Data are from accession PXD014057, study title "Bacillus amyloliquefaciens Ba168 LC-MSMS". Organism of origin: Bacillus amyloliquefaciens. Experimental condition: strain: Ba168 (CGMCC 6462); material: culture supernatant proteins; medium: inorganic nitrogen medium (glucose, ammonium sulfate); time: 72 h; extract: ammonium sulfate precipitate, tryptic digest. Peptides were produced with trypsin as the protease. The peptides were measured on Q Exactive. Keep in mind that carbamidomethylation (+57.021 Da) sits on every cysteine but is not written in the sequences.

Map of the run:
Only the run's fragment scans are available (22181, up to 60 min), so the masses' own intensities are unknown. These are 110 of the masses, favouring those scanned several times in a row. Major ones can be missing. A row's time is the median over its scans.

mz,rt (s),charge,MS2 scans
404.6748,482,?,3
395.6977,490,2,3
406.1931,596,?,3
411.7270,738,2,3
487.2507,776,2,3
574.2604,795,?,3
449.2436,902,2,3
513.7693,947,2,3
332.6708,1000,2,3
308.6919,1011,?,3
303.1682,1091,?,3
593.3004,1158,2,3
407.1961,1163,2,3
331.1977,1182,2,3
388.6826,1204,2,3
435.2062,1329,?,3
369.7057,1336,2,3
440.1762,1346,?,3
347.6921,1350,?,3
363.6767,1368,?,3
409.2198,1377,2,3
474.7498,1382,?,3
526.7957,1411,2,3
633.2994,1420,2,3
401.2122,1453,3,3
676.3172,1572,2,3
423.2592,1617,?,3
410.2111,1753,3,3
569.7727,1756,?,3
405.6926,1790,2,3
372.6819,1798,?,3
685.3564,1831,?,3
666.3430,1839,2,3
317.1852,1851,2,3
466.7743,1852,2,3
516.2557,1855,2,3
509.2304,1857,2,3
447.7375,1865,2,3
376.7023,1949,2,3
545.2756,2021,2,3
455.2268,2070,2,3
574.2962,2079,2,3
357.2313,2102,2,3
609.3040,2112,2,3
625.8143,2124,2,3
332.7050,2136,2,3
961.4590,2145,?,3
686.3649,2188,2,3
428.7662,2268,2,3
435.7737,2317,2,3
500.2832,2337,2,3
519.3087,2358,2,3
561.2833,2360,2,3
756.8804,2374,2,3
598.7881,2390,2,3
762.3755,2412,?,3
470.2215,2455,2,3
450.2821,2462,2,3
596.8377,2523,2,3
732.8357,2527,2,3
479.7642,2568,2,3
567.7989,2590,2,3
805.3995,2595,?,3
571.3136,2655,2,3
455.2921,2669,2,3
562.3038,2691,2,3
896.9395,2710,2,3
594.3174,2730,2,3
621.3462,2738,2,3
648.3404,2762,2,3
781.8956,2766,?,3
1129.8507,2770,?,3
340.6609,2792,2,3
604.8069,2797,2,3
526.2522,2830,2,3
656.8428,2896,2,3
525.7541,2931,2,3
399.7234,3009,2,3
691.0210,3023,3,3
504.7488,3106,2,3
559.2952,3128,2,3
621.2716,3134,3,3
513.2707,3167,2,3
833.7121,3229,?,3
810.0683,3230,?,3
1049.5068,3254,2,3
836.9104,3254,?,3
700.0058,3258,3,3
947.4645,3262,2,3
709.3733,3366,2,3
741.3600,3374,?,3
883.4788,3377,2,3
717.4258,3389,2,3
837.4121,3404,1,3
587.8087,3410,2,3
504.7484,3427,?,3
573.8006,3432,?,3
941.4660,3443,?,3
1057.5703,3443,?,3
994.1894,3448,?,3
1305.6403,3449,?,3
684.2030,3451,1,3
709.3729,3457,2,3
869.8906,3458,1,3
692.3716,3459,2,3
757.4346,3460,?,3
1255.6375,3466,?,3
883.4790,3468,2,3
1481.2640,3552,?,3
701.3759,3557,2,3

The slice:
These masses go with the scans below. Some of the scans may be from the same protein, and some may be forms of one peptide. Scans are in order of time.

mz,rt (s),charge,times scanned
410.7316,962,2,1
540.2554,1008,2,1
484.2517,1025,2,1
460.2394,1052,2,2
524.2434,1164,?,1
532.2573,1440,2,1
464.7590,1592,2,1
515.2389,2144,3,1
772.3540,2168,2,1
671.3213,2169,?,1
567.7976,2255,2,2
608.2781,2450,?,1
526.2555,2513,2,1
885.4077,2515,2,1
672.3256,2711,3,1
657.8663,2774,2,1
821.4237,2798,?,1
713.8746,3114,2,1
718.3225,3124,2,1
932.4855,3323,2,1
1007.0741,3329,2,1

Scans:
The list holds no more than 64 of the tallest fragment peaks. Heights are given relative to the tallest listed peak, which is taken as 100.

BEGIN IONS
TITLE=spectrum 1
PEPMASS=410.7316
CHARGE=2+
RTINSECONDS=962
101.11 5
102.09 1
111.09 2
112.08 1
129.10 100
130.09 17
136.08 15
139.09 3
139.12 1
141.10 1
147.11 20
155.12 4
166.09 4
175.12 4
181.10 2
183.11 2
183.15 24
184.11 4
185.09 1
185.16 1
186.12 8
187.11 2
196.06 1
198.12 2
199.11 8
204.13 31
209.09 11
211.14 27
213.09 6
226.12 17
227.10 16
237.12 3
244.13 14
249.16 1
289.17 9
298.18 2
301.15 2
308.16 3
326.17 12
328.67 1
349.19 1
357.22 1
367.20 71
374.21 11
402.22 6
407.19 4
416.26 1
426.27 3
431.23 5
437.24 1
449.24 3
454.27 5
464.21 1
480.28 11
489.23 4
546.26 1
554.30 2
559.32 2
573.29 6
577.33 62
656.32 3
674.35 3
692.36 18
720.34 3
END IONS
Top hit: KDPIYGK
Confidence in the match: very high
Source protein: Small ribosomal subunit protein uS17 (rpsQ, A0AAP7N5U3)
Ion assignments: [(101.11, "a1"), (129.10, "y1-18"), (130.09, "y1-17"), (136.08, "imm(Y)"), (147.11, "y1"), (183.15, "int(PI-28)"), (185.09, "int(DP-28)"), (186.12, "y2-18"), (187.11, "y2-17"), (204.13, "y2"), (211.14, "int(PI)"), (213.09, "int(DP)"), (226.12, "b2-18"), (227.10, "b2-17"), (244.13, "b2"), (289.17, "y5^2"), (326.17, "int(DPI)"), (349.19, "y3-18"), (367.20, "y3"), (374.21, "int(PIY)"), (402.22, "parent-17^2"), (426.27, "a4"), (431.23, "int(PIYG)"), (437.24, "b4-17"), (454.27, "b4"), (480.28, "y4"), (489.23, "int(DPIY)"), (577.33, "y5"), (674.35, "b6"), (692.36, "y6")]

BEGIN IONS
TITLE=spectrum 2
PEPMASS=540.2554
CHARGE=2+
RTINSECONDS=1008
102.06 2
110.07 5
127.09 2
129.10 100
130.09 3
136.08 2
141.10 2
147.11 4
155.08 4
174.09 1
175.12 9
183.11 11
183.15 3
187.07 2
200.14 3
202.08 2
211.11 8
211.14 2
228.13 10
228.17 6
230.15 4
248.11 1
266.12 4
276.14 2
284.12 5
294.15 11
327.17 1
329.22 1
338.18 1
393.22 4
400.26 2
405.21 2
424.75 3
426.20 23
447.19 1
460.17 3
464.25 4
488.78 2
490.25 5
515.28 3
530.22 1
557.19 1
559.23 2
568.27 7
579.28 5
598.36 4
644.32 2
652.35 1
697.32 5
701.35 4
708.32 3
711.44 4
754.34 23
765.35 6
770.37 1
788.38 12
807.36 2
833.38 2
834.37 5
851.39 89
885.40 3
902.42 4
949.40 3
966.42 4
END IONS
Top hit: LNSGEDAVM(+15.99)K
Confidence in the match: very high
Source protein: Aconitate hydratase (acnA, A0AAP4DIZ6)
Ion assignments: [(102.06, "imm(E)"), (129.10, "y1-18"), (130.09, "y1-17"), (147.11, "y1"), (200.14, "a2"), (211.11, "b2-17"), (228.13, "b2"), (230.15, "y2-64"), (276.14, "y2-18"), (294.15, "y2"), (329.22, "y3-64"), (393.22, "y3"), (400.26, "y4-64"), (464.25, "y4"), (515.28, "y5-64"), (579.28, "y5"), (644.32, "y6-64"), (701.35, "y7-64"), (708.32, "y6"), (765.35, "y7"), (788.38, "y8-64"), (834.37, "y8-18"), (902.42, "y9-64"), (949.40, "y9-17"), (966.42, "y9")]
Probably co-isolated: VKPGEYTER [z=2] - y1 175.12, b2 228.17, y3 405.21, y4 568.27, y5 697.32, y6 754.34, y7 851.39

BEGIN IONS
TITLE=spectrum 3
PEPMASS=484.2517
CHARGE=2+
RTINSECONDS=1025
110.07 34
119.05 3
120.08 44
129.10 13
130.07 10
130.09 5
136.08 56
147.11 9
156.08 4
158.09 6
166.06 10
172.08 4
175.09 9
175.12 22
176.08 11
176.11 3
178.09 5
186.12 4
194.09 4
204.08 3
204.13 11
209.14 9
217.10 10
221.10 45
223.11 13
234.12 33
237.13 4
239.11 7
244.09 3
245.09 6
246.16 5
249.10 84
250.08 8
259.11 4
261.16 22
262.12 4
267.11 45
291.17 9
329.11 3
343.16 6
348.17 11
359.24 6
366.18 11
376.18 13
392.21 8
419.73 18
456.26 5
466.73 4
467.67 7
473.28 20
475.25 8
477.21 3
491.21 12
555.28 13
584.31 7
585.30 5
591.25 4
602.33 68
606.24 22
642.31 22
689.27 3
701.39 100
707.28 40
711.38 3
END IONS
Top hit: EHVENLAR
Confidence in the match: very high
Source protein: Aconitate hydratase (acnA, A0AAP4DIZ6)
Ion assignments: [(110.07, "imm(H)"), (158.09, "y1-17"), (175.12, "y1"), (209.14, "int(HV-28)"), (237.13, "int(HV)"), (239.11, "a2"), (244.09, "int(EN)"), (246.16, "y2"), (249.10, "b2-18"), (267.11, "b2"), (343.16, "int(VEN)"), (348.17, "b3-18"), (359.24, "y3"), (366.18, "b3"), (419.73, "y7^2"), (456.26, "y4-17"), (473.28, "y4"), (475.25, "parent-18^2"), (477.21, "b4-18"), (584.31, "y5-18"), (585.30, "y5-17"), (591.25, "b5-18"), (602.33, "y5"), (701.39, "y6")]
Probably co-isolated: NFTDDDGGK [z=2] - y1 147.11, y2 204.13, y3 261.16, b2 262.12, y4 376.18, y5 491.21, y6 606.24, y7 707.28

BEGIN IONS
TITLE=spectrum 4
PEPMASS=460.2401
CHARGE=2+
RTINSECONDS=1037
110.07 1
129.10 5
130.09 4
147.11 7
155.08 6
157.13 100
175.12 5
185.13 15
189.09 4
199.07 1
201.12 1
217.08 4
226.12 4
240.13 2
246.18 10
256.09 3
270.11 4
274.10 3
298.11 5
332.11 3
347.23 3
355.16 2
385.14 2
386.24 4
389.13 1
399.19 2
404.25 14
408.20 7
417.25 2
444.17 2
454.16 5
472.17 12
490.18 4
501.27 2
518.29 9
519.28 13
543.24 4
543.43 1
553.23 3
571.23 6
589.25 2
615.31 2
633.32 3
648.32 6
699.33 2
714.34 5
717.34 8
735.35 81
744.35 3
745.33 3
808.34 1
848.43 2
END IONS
Top hit: AISEDGTVK
Confidence in the match: very high
Source protein: Aconitate hydratase (acnA, A0AAP4DIZ6)
Ion assignments: [(129.10, "y1-18"), (130.09, "y1-17"), (147.11, "y1"), (157.13, "a2"), (185.13, "b2"), (189.09, "int(SE-28)"), (199.07, "int(SE-18)"), (201.12, "int(IS)"), (217.08, "int(SE)"), (246.18, "y2"), (256.09, "int(DGT-18)"), (274.10, "int(DGT)"), (332.11, "int(SED)"), (347.23, "y3"), (386.24, "y4-18"), (389.13, "int(SEDG)"), (404.25, "y4"), (501.27, "y5-18"), (519.28, "y5"), (648.32, "y6"), (717.34, "y7-18"), (735.35, "y7"), (848.43, "y8")]

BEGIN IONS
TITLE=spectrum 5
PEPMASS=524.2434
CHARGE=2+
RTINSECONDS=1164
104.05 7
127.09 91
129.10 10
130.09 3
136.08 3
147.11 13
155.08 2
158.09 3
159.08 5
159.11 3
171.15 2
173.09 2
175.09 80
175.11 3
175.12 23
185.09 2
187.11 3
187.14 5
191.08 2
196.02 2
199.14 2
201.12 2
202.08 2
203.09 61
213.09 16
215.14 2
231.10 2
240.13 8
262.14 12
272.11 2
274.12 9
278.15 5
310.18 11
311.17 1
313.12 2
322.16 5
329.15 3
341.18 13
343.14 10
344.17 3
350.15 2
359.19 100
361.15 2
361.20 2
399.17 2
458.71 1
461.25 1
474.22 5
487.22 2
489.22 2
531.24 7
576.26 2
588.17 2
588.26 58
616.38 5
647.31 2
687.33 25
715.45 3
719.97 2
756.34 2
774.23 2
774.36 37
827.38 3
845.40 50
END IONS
Top hit: AMASVGGDPDK
Confidence in the match: very high
Source protein: Aconitate hydratase (acnA, A0AAP4DIZ6)
Ion assignments: [(104.05, "imm(M)"), (129.10, "y1-18"), (130.09, "y1-17"), (147.11, "y1"), (159.08, "int(AS)"), (159.11, "int(SV-28)"), (175.09, "a2"), (185.09, "int(DP-28)"), (187.11, "int(SV)"), (203.09, "b2"), (213.09, "int(DP)"), (262.14, "y2"), (274.12, "b3"), (329.15, "int(VGGD)"), (341.18, "y3-18"), (343.14, "b4-18"), (344.17, "y7^2"), (359.19, "y3"), (361.15, "b4"), (474.22, "y4"), (531.24, "y5"), (588.26, "y6"), (687.33, "y7"), (774.36, "y8"), (845.40, "y9")]

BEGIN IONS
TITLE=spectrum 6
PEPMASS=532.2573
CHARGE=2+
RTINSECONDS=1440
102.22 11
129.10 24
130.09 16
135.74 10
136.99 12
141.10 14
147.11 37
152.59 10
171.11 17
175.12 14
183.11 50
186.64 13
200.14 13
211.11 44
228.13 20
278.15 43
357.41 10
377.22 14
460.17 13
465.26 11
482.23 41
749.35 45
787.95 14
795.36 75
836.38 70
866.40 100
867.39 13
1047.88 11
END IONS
Compared with scan 2, the neutral mass is about 16.00 Da lighter. Recurring here: that scan's b2 and y1. Shifted by that mass: scan 2's y2 to 278.15, y3 to 377.22, y7 to 749.35.
Top hit: LNSGEDAVMK
Confidence in the match: very high
Source protein: Aconitate hydratase (acnA, A0AAP4DIZ6)
Ion assignments: [(129.10, "y1-18"), (130.09, "y1-17"), (147.11, "y1"), (200.14, "a2"), (211.11, "b2-17"), (228.13, "b2"), (278.15, "y2"), (377.22, "y3"), (749.35, "y7"), (836.38, "y8")]

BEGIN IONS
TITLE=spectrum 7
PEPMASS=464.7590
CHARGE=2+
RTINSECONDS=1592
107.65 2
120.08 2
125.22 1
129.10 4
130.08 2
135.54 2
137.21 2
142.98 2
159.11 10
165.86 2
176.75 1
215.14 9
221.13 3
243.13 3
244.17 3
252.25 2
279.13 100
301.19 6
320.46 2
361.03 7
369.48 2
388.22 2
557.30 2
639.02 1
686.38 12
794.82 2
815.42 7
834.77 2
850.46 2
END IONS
Top hit: IEANLSGPK
Confidence in the match: very high
Source protein: Aconitate hydratase (acnA, A0AAP4DIZ6)
Ion assignments: [(129.10, "y1-18"), (130.08, "y1-17"), (215.14, "a2"), (243.13, "b2"), (244.17, "y2"), (301.19, "y3"), (388.22, "y4"), (686.38, "y7"), (815.42, "y8")]

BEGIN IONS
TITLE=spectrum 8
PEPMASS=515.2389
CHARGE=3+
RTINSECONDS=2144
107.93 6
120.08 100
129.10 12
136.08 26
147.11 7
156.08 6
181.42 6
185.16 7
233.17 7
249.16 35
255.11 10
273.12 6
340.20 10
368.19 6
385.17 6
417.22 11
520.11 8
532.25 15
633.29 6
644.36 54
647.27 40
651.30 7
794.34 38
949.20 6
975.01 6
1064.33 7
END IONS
Top hit: KEYETVFDDNQR
Confidence in the match: high
Source protein: Aconitate hydratase (acnA, A0AAP4DIZ6)
Ion assignments: [(120.08, "imm(F)"), (136.08, "imm(Y)"), (417.22, "y3"), (532.25, "y4"), (633.29, "b5-18"), (647.27, "y5"), (651.30, "b5"), (794.34, "y6")]

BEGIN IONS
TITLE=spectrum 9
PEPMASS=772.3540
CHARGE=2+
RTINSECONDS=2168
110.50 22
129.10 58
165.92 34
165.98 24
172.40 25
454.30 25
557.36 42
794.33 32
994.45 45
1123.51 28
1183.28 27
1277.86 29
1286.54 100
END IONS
Top hit: KEYETVFDDNQR
Confidence in the match: high
Source protein: Aconitate hydratase (acnA, A0AAP4DIZ6)
Ion assignments: [(794.33, "y6"), (994.45, "y8"), (1123.51, "y9"), (1286.54, "y10")]

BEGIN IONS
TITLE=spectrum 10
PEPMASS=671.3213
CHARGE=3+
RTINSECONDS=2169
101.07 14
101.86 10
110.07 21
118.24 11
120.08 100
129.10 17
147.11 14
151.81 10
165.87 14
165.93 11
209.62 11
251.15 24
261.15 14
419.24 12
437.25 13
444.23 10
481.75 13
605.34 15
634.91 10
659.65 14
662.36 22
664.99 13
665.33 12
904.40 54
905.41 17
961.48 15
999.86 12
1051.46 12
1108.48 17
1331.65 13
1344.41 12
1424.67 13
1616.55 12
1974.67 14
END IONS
Top hit: HLVSPAGNQGFGADAAEENK
Confidence in the match: high
Source protein: Aconitate hydratase (acnA, A0AAP4DIZ6)
Ion assignments: [(101.07, "imm(Q)"), (110.07, "imm(H)"), (120.08, "imm(F)"), (129.10, "y1-18"), (147.11, "y1"), (251.15, "b2"), (261.15, "y2"), (419.24, "b4-18"), (437.25, "b4"), (444.23, "b9-17^2"), (605.34, "b6"), (662.36, "b7"), (904.40, "y9"), (961.48, "b10"), (1051.46, "y10"), (1108.48, "y11")]

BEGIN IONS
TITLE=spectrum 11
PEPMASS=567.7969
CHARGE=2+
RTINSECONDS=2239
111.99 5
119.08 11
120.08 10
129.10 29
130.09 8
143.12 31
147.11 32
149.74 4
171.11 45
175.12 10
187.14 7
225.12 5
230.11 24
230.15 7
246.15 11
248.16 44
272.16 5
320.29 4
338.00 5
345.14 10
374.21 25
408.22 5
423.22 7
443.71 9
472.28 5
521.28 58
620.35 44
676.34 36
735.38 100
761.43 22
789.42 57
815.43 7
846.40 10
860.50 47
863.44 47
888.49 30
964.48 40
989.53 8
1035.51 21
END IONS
Top hit: VATQDVFQAR
Confidence in the match: very high
Source protein: Aconitate hydratase (acnA, A0AAP4DIZ6)
Ion assignments: [(120.08, "imm(F)"), (143.12, "a2"), (171.11, "b2"), (175.12, "y1"), (230.11, "int(TQ)"), (246.15, "y2"), (272.16, "b3"), (345.14, "int(TQD)"), (374.21, "y3"), (423.22, "y7-18^2"), (521.28, "y4"), (620.35, "y5"), (735.38, "y6"), (863.44, "y7"), (964.48, "y8"), (1035.51, "y9")]

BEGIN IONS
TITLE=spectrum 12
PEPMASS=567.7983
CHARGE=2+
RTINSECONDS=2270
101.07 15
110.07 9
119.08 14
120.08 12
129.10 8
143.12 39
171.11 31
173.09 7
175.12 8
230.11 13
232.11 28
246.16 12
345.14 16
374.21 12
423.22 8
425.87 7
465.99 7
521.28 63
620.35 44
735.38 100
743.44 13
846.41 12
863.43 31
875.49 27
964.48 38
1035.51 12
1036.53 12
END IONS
The same precursor as scan 11. Recurring here: that scan's y2, y3, y4, y5, y6, y7, y8 and y9.
Top hit: VATQDVFQAR
Confidence in the match: very high
Source protein: Aconitate hydratase (acnA, A0AAP4DIZ6)
Ion assignments: [(101.07, "imm(Q)"), (120.08, "imm(F)"), (143.12, "a2"), (171.11, "b2"), (173.09, "int(AT)"), (175.12, "y1"), (230.11, "int(TQ)"), (246.16, "y2"), (345.14, "int(TQD)"), (374.21, "y3"), (423.22, "y7-18^2"), (521.28, "y4"), (620.35, "y5"), (735.38, "y6"), (846.41, "y7-17"), (863.43, "y7"), (964.48, "y8"), (1035.51, "y9")]

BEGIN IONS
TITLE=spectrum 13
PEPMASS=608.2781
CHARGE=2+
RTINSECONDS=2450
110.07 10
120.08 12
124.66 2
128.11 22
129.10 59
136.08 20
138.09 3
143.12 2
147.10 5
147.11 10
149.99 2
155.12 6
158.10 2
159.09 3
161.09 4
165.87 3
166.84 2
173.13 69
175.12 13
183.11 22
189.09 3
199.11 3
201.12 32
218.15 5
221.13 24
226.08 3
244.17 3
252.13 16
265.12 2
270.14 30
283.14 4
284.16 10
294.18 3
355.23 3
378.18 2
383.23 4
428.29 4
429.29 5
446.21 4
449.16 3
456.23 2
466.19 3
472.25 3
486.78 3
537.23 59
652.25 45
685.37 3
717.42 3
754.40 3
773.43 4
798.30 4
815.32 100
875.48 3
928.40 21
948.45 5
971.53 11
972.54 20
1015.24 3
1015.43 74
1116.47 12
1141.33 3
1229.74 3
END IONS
Top hit: VTSIYDACMR
Confidence in the match: very high
Source protein: Aconitate hydratase (acnA, A0AAP4DIZ6)
Ion assignments: [(136.08, "imm(Y)"), (161.09, "int(TS-28)"), (173.13, "a2"), (175.12, "y1"), (183.11, "b2-18"), (189.09, "int(TS)"), (201.12, "b2"), (270.14, "b3-18"), (383.23, "b4-18"), (449.16, "y3-17"), (466.19, "y3"), (537.23, "y4"), (652.25, "y5"), (798.30, "y6-17"), (815.32, "y6"), (928.40, "y7"), (1015.43, "y8"), (1116.47, "y9")]

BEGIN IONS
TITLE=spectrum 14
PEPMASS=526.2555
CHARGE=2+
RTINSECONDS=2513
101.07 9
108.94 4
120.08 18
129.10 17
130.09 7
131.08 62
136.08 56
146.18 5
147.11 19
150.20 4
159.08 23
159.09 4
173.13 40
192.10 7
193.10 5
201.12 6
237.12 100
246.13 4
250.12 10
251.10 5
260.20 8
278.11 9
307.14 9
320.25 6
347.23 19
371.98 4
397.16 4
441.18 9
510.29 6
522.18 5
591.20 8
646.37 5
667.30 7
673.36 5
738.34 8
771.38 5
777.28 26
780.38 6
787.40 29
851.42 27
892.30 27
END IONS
Top hit: TYNYYSLK
Confidence in the match: high
Source protein: Aconitate hydratase (acnA, A0AAP4DIZ6)
Ion assignments: [(129.10, "y1-18"), (130.09, "y1-17"), (136.08, "imm(Y)"), (147.11, "y1"), (237.12, "a2"), (260.20, "y2"), (347.23, "y3"), (441.18, "int(YNY)"), (510.29, "y4"), (673.36, "y5"), (787.40, "y6")]

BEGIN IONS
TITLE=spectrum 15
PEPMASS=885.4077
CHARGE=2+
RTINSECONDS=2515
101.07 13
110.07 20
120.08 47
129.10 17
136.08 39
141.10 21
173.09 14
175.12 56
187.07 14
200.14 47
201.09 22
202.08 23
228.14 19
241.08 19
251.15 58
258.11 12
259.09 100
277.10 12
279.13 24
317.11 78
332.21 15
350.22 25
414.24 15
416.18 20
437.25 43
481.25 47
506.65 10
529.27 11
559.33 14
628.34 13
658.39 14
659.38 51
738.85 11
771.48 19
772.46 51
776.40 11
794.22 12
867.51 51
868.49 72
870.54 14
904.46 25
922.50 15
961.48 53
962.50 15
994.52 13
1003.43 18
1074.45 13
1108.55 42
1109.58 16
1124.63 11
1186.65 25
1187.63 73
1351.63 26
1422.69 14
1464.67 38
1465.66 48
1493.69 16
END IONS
Relative to scan 10, this peptide measures about 242.14 Da lighter. The peaks in common include that scan's b2, b4 and b10.
Top hit: HLVSPAGNQGFGADAAEE
Confidence in the match: very high
Source protein: Aconitate hydratase (acnA, A0AAP4DIZ6)
Ion assignments: [(101.07, "imm(Q)"), (110.07, "imm(H)"), (120.08, "imm(F)"), (251.15, "b2"), (258.11, "int(ADA)"), (259.09, "y2-18"), (277.10, "y2"), (332.21, "b3-18"), (350.22, "b3"), (437.25, "b4"), (481.25, "b10^2"), (738.85, "b16-17^2"), (776.40, "b8"), (904.46, "b9"), (961.48, "b10"), (1108.55, "b11"), (1351.63, "b14"), (1422.69, "b15"), (1493.69, "b16")]

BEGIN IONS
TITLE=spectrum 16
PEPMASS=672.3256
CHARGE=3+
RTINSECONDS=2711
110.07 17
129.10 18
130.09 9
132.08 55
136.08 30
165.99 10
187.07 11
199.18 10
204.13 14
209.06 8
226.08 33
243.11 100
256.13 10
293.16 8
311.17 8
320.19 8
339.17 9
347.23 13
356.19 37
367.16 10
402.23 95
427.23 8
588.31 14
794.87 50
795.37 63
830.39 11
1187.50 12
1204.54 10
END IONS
Top hit: NQIAPGTEGGYTTHWPTGK
Confidence in the match: high
Source protein: Aconitate hydratase (acnA, A0AAP4DIZ6)
Ion assignments: [(110.07, "imm(H)"), (129.10, "y1-18"), (130.09, "y1-17"), (136.08, "imm(Y)"), (187.07, "int(EG)"), (204.13, "y2"), (226.08, "b2-17"), (243.11, "b2"), (256.13, "int(PGT)"), (339.17, "b3-17"), (356.19, "b3"), (402.23, "y4"), (427.23, "b4"), (588.31, "y5"), (794.87, "y15^2"), (795.37, "y15^2 13C"), (830.39, "y16^2")]

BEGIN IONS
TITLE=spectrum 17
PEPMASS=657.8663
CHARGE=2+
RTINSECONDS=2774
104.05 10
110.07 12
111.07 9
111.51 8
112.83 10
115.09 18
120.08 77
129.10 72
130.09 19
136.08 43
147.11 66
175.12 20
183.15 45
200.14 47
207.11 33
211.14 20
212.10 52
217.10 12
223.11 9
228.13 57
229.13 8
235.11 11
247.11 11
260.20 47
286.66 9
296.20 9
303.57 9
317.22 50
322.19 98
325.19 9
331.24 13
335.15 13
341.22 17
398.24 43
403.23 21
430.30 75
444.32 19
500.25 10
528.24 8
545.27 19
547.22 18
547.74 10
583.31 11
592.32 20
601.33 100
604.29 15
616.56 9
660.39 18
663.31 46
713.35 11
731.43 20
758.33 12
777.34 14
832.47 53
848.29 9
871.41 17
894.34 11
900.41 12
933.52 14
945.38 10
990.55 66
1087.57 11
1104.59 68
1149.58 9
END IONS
Top hit: LPNGTTATDLALK
Confidence in the match: very high
Source protein: Aconitate hydratase (acnA, A0AAP4DIZ6)
Ion assignments: [(129.10, "y1-18"), (130.09, "y1-17"), (147.11, "y1"), (183.15, "a2"), (211.14, "b2"), (212.10, "int(PN)"), (260.20, "y2"), (322.19, "y6-17^2"), (325.19, "b3"), (331.24, "y3"), (444.32, "y4"), (592.32, "y12-18^2"), (601.33, "y12^2"), (660.39, "y6"), (731.43, "y7"), (832.47, "y8"), (871.41, "b9"), (933.52, "y9"), (990.55, "y10"), (1087.57, "y11-17"), (1104.59, "y11")]

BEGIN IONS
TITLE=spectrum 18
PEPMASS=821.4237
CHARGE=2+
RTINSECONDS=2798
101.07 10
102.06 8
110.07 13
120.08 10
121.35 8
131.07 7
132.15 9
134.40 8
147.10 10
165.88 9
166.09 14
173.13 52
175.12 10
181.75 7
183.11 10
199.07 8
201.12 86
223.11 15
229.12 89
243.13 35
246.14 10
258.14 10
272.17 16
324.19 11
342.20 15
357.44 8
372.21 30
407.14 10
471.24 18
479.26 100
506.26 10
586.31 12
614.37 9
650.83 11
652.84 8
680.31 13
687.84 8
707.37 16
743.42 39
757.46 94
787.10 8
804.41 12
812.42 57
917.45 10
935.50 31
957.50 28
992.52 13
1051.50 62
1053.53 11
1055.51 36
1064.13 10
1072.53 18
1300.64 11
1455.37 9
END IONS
Top hit: EVIEVDVDESVRPR
Confidence in the match: very high
Source protein: Aconitate hydratase (acnA, A0AAP4DIZ6)
Ion assignments: [(102.06, "a1"), (175.12, "y1"), (201.12, "a2"), (229.12, "b2"), (243.13, "int(IE)"), (272.17, "y2"), (324.19, "b3-18"), (342.20, "b3"), (471.24, "b4"), (479.26, "y8^2"), (586.31, "y10^2"), (614.37, "y5"), (650.83, "y11^2"), (707.37, "y12^2"), (743.42, "y6"), (812.42, "parent-18^2"), (957.50, "y8"), (1055.51, "y9-17"), (1072.53, "y9"), (1300.64, "y11")]

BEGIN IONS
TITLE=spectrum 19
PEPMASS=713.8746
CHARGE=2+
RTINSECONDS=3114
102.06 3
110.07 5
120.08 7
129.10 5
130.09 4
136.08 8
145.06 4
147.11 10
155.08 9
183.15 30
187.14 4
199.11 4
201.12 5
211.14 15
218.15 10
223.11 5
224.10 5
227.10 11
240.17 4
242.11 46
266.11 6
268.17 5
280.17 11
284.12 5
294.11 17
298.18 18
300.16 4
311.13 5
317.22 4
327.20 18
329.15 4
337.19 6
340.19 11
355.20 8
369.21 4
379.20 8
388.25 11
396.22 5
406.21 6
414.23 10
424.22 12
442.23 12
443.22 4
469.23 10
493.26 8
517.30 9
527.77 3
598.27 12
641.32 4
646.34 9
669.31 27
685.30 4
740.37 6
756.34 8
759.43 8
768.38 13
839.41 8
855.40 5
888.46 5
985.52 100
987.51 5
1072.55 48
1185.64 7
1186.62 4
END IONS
Top hit: SGPLSPEIEEAVAK
Confidence in the match: very high
Source protein: Aconitate hydratase (acnA, A0AAP4DIZ6)
Ion assignments: [(102.06, "imm(E)"), (129.10, "y1-18"), (130.09, "y1-17"), (145.06, "b2"), (147.11, "y1"), (155.08, "int(GP)"), (183.15, "int(PL-28)"), (199.11, "int(PE-28)"), (201.12, "y2-17"), (211.14, "int(PL)"), (218.15, "y2"), (224.10, "b3-18"), (227.10, "int(PE)"), (242.11, "b3"), (268.17, "int(GPL)"), (280.17, "int(PLS-18)"), (298.18, "int(PLS)"), (300.16, "int(EAV)"), (317.22, "y3"), (327.20, "a4"), (337.19, "b4-18"), (340.19, "int(PEI)"), (355.20, "b4"), (388.25, "y4"), (414.23, "a5"), (424.22, "b5-18"), (442.23, "b5"), (469.23, "int(PEIE)"), (493.26, "y9^2"), (517.30, "y5"), (527.77, "y10-18^2"), (598.27, "int(PEIEE)"), (646.34, "y6"), (669.31, "int(PEIEEA)"), (759.43, "y7"), (888.46, "y8"), (985.52, "y9"), (1072.55, "y10"), (1185.64, "y11")]

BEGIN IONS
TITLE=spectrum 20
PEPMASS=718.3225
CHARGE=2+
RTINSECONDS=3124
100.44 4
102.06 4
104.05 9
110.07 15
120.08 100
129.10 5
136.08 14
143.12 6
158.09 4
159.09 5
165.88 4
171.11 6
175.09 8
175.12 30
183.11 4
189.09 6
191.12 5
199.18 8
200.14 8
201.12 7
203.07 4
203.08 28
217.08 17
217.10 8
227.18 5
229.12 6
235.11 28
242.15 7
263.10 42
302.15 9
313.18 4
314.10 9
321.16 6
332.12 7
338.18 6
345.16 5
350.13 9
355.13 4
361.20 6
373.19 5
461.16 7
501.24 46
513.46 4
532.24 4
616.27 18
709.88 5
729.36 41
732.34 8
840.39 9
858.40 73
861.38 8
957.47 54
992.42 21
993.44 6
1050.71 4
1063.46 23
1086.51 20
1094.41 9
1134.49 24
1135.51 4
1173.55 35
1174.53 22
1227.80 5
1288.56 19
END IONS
Top hit: FDSEVEIDYYR
Confidence in the match: very high
Source protein: Aconitate hydratase (acnA, A0AAP4DIZ6)
Ion assignments: [(102.06, "imm(E)"), (120.08, "imm(F)"), (136.08, "imm(Y)"), (158.09, "y1-17"), (175.12, "y1"), (189.09, "int(SE-28)"), (201.12, "int(EV-28)"), (203.07, "int(DS)"), (217.08, "int(SE)"), (229.12, "int(EV)"), (235.11, "a2"), (263.10, "b2"), (321.16, "y2-17"), (332.12, "b3-18"), (338.18, "y2"), (350.13, "b3"), (461.16, "b4-18"), (501.24, "y3"), (616.27, "y4"), (729.36, "y5"), (840.39, "y6-18"), (858.40, "y6"), (957.47, "y7"), (1086.51, "y8"), (1288.56, "y10")]

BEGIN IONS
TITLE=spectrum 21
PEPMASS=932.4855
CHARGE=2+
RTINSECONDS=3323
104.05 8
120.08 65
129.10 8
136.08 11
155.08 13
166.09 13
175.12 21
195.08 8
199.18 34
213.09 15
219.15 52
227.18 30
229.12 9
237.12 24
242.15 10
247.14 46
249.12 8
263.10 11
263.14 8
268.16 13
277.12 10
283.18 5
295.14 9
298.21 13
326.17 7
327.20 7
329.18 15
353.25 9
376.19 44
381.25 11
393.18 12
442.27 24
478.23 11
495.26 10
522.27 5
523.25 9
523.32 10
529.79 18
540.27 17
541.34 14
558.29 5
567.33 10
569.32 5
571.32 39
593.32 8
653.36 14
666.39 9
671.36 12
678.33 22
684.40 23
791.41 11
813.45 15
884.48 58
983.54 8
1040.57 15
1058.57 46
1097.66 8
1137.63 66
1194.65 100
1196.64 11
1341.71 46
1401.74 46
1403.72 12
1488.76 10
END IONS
Top hit: FVEFFGPGVAELPLADR
Confidence in the match: very high
Source protein: Aconitate hydratase (acnA, A0AAP4DIZ6)
Ion assignments: [(120.08, "imm(F)"), (155.08, "int(GP)"), (175.12, "y1"), (219.15, "a2"), (229.12, "int(VE)"), (247.14, "b2"), (249.12, "int(EF-28)"), (277.12, "int(EF)"), (295.14, "int(FF)"), (376.19, "b3"), (495.26, "a4"), (523.25, "b4"), (569.32, "y11^2"), (571.32, "y5"), (666.39, "y6-18"), (671.36, "y13^2"), (684.40, "y6"), (813.45, "y7"), (884.48, "y8"), (983.54, "y9"), (1040.57, "y10"), (1137.63, "y11"), (1194.65, "y12"), (1341.71, "y13")]

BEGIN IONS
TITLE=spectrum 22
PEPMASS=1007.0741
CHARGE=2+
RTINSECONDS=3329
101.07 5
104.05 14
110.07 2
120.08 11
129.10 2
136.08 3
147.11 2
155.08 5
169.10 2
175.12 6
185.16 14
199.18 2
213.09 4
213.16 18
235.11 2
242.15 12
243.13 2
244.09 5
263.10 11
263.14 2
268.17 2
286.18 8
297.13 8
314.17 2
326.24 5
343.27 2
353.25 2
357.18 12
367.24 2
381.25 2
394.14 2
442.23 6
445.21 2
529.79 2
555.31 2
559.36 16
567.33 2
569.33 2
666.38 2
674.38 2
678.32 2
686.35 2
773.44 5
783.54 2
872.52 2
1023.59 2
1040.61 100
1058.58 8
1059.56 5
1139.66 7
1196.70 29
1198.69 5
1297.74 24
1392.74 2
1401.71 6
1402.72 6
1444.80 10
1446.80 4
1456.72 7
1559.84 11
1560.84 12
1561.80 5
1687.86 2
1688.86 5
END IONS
Top hit: VILQDFTGVPAVVDLASLR
Confidence in the match: very high
Source protein: Aconitate hydratase (acnA, A0AAP4DIZ6)
Ion assignments: [(101.07, "imm(Q)"), (120.08, "imm(F)"), (169.10, "int(PA)"), (175.12, "y1"), (185.16, "a2"), (213.16, "b2"), (235.11, "int(DF-28)"), (242.15, "int(LQ)"), (244.09, "int(QD)"), (263.10, "int(DF)"), (268.17, "int(VPA)"), (314.17, "int(VVD)"), (326.24, "b3"), (357.18, "int(LQD)"), (367.24, "int(VPAV)"), (559.36, "y5"), (569.33, "b5"), (674.38, "y6"), (773.44, "y7"), (872.52, "y8"), (1023.59, "y10-17"), (1040.61, "y10"), (1139.66, "y11"), (1196.70, "y12"), (1297.74, "y13"), (1444.80, "y14"), (1559.84, "y15"), (1560.84, "y15 13C")]

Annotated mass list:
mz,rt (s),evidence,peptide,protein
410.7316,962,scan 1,KDPIYGK,rpsQ
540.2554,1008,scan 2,LNSGEDAVM(+15.99)K,acnA
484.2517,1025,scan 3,EHVENLAR,acnA
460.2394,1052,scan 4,AISEDGTVK,acnA
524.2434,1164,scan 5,AMASVGGDPDK,acnA
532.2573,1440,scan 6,LNSGEDAVMK,acnA
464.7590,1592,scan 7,IEANLSGPK,acnA
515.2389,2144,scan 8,KEYETVFDDNQR,acnA
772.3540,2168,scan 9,KEYETVFDDNQR,acnA
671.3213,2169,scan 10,HLVSPAGNQGFGADAAEENK,acnA
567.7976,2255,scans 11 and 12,VATQDVFQAR,acnA
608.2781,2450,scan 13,VTSIYDACMR,acnA
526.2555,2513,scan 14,TYNYYSLK,acnA
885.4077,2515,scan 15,HLVSPAGNQGFGADAAEE,acnA
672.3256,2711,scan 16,NQIAPGTEGGYTTHWPTGK,acnA
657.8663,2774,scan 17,LPNGTTATDLALK,acnA
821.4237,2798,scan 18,EVIEVDVDESVRPR,acnA
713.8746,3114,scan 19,SGPLSPEIEEAVAK,acnA
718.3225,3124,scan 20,FDSEVEIDYYR,acnA
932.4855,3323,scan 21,FVEFFGPGVAELPLADR,acnA
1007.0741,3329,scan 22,VILQDFTGVPAVVDLASLR,acnA

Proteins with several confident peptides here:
- Scans 2, 3, 4, 5, 6, 7, 8, 9, 10, 11, 12, 13, 14, 15, 16, 17, 18, 19, 20, 21 and 22: 18 peptides of Aconitate hydratase (acnA, A0AAP4DIZ6). These scans cover residues 7-16, 25-32, 68-75, 93-111, 113-123, 265-277, 291-307, 378-386, 404-423, 429-438, 523-536, 624-635, 744-772, 847-860, 867-875 and 883-893 of its 908 residues.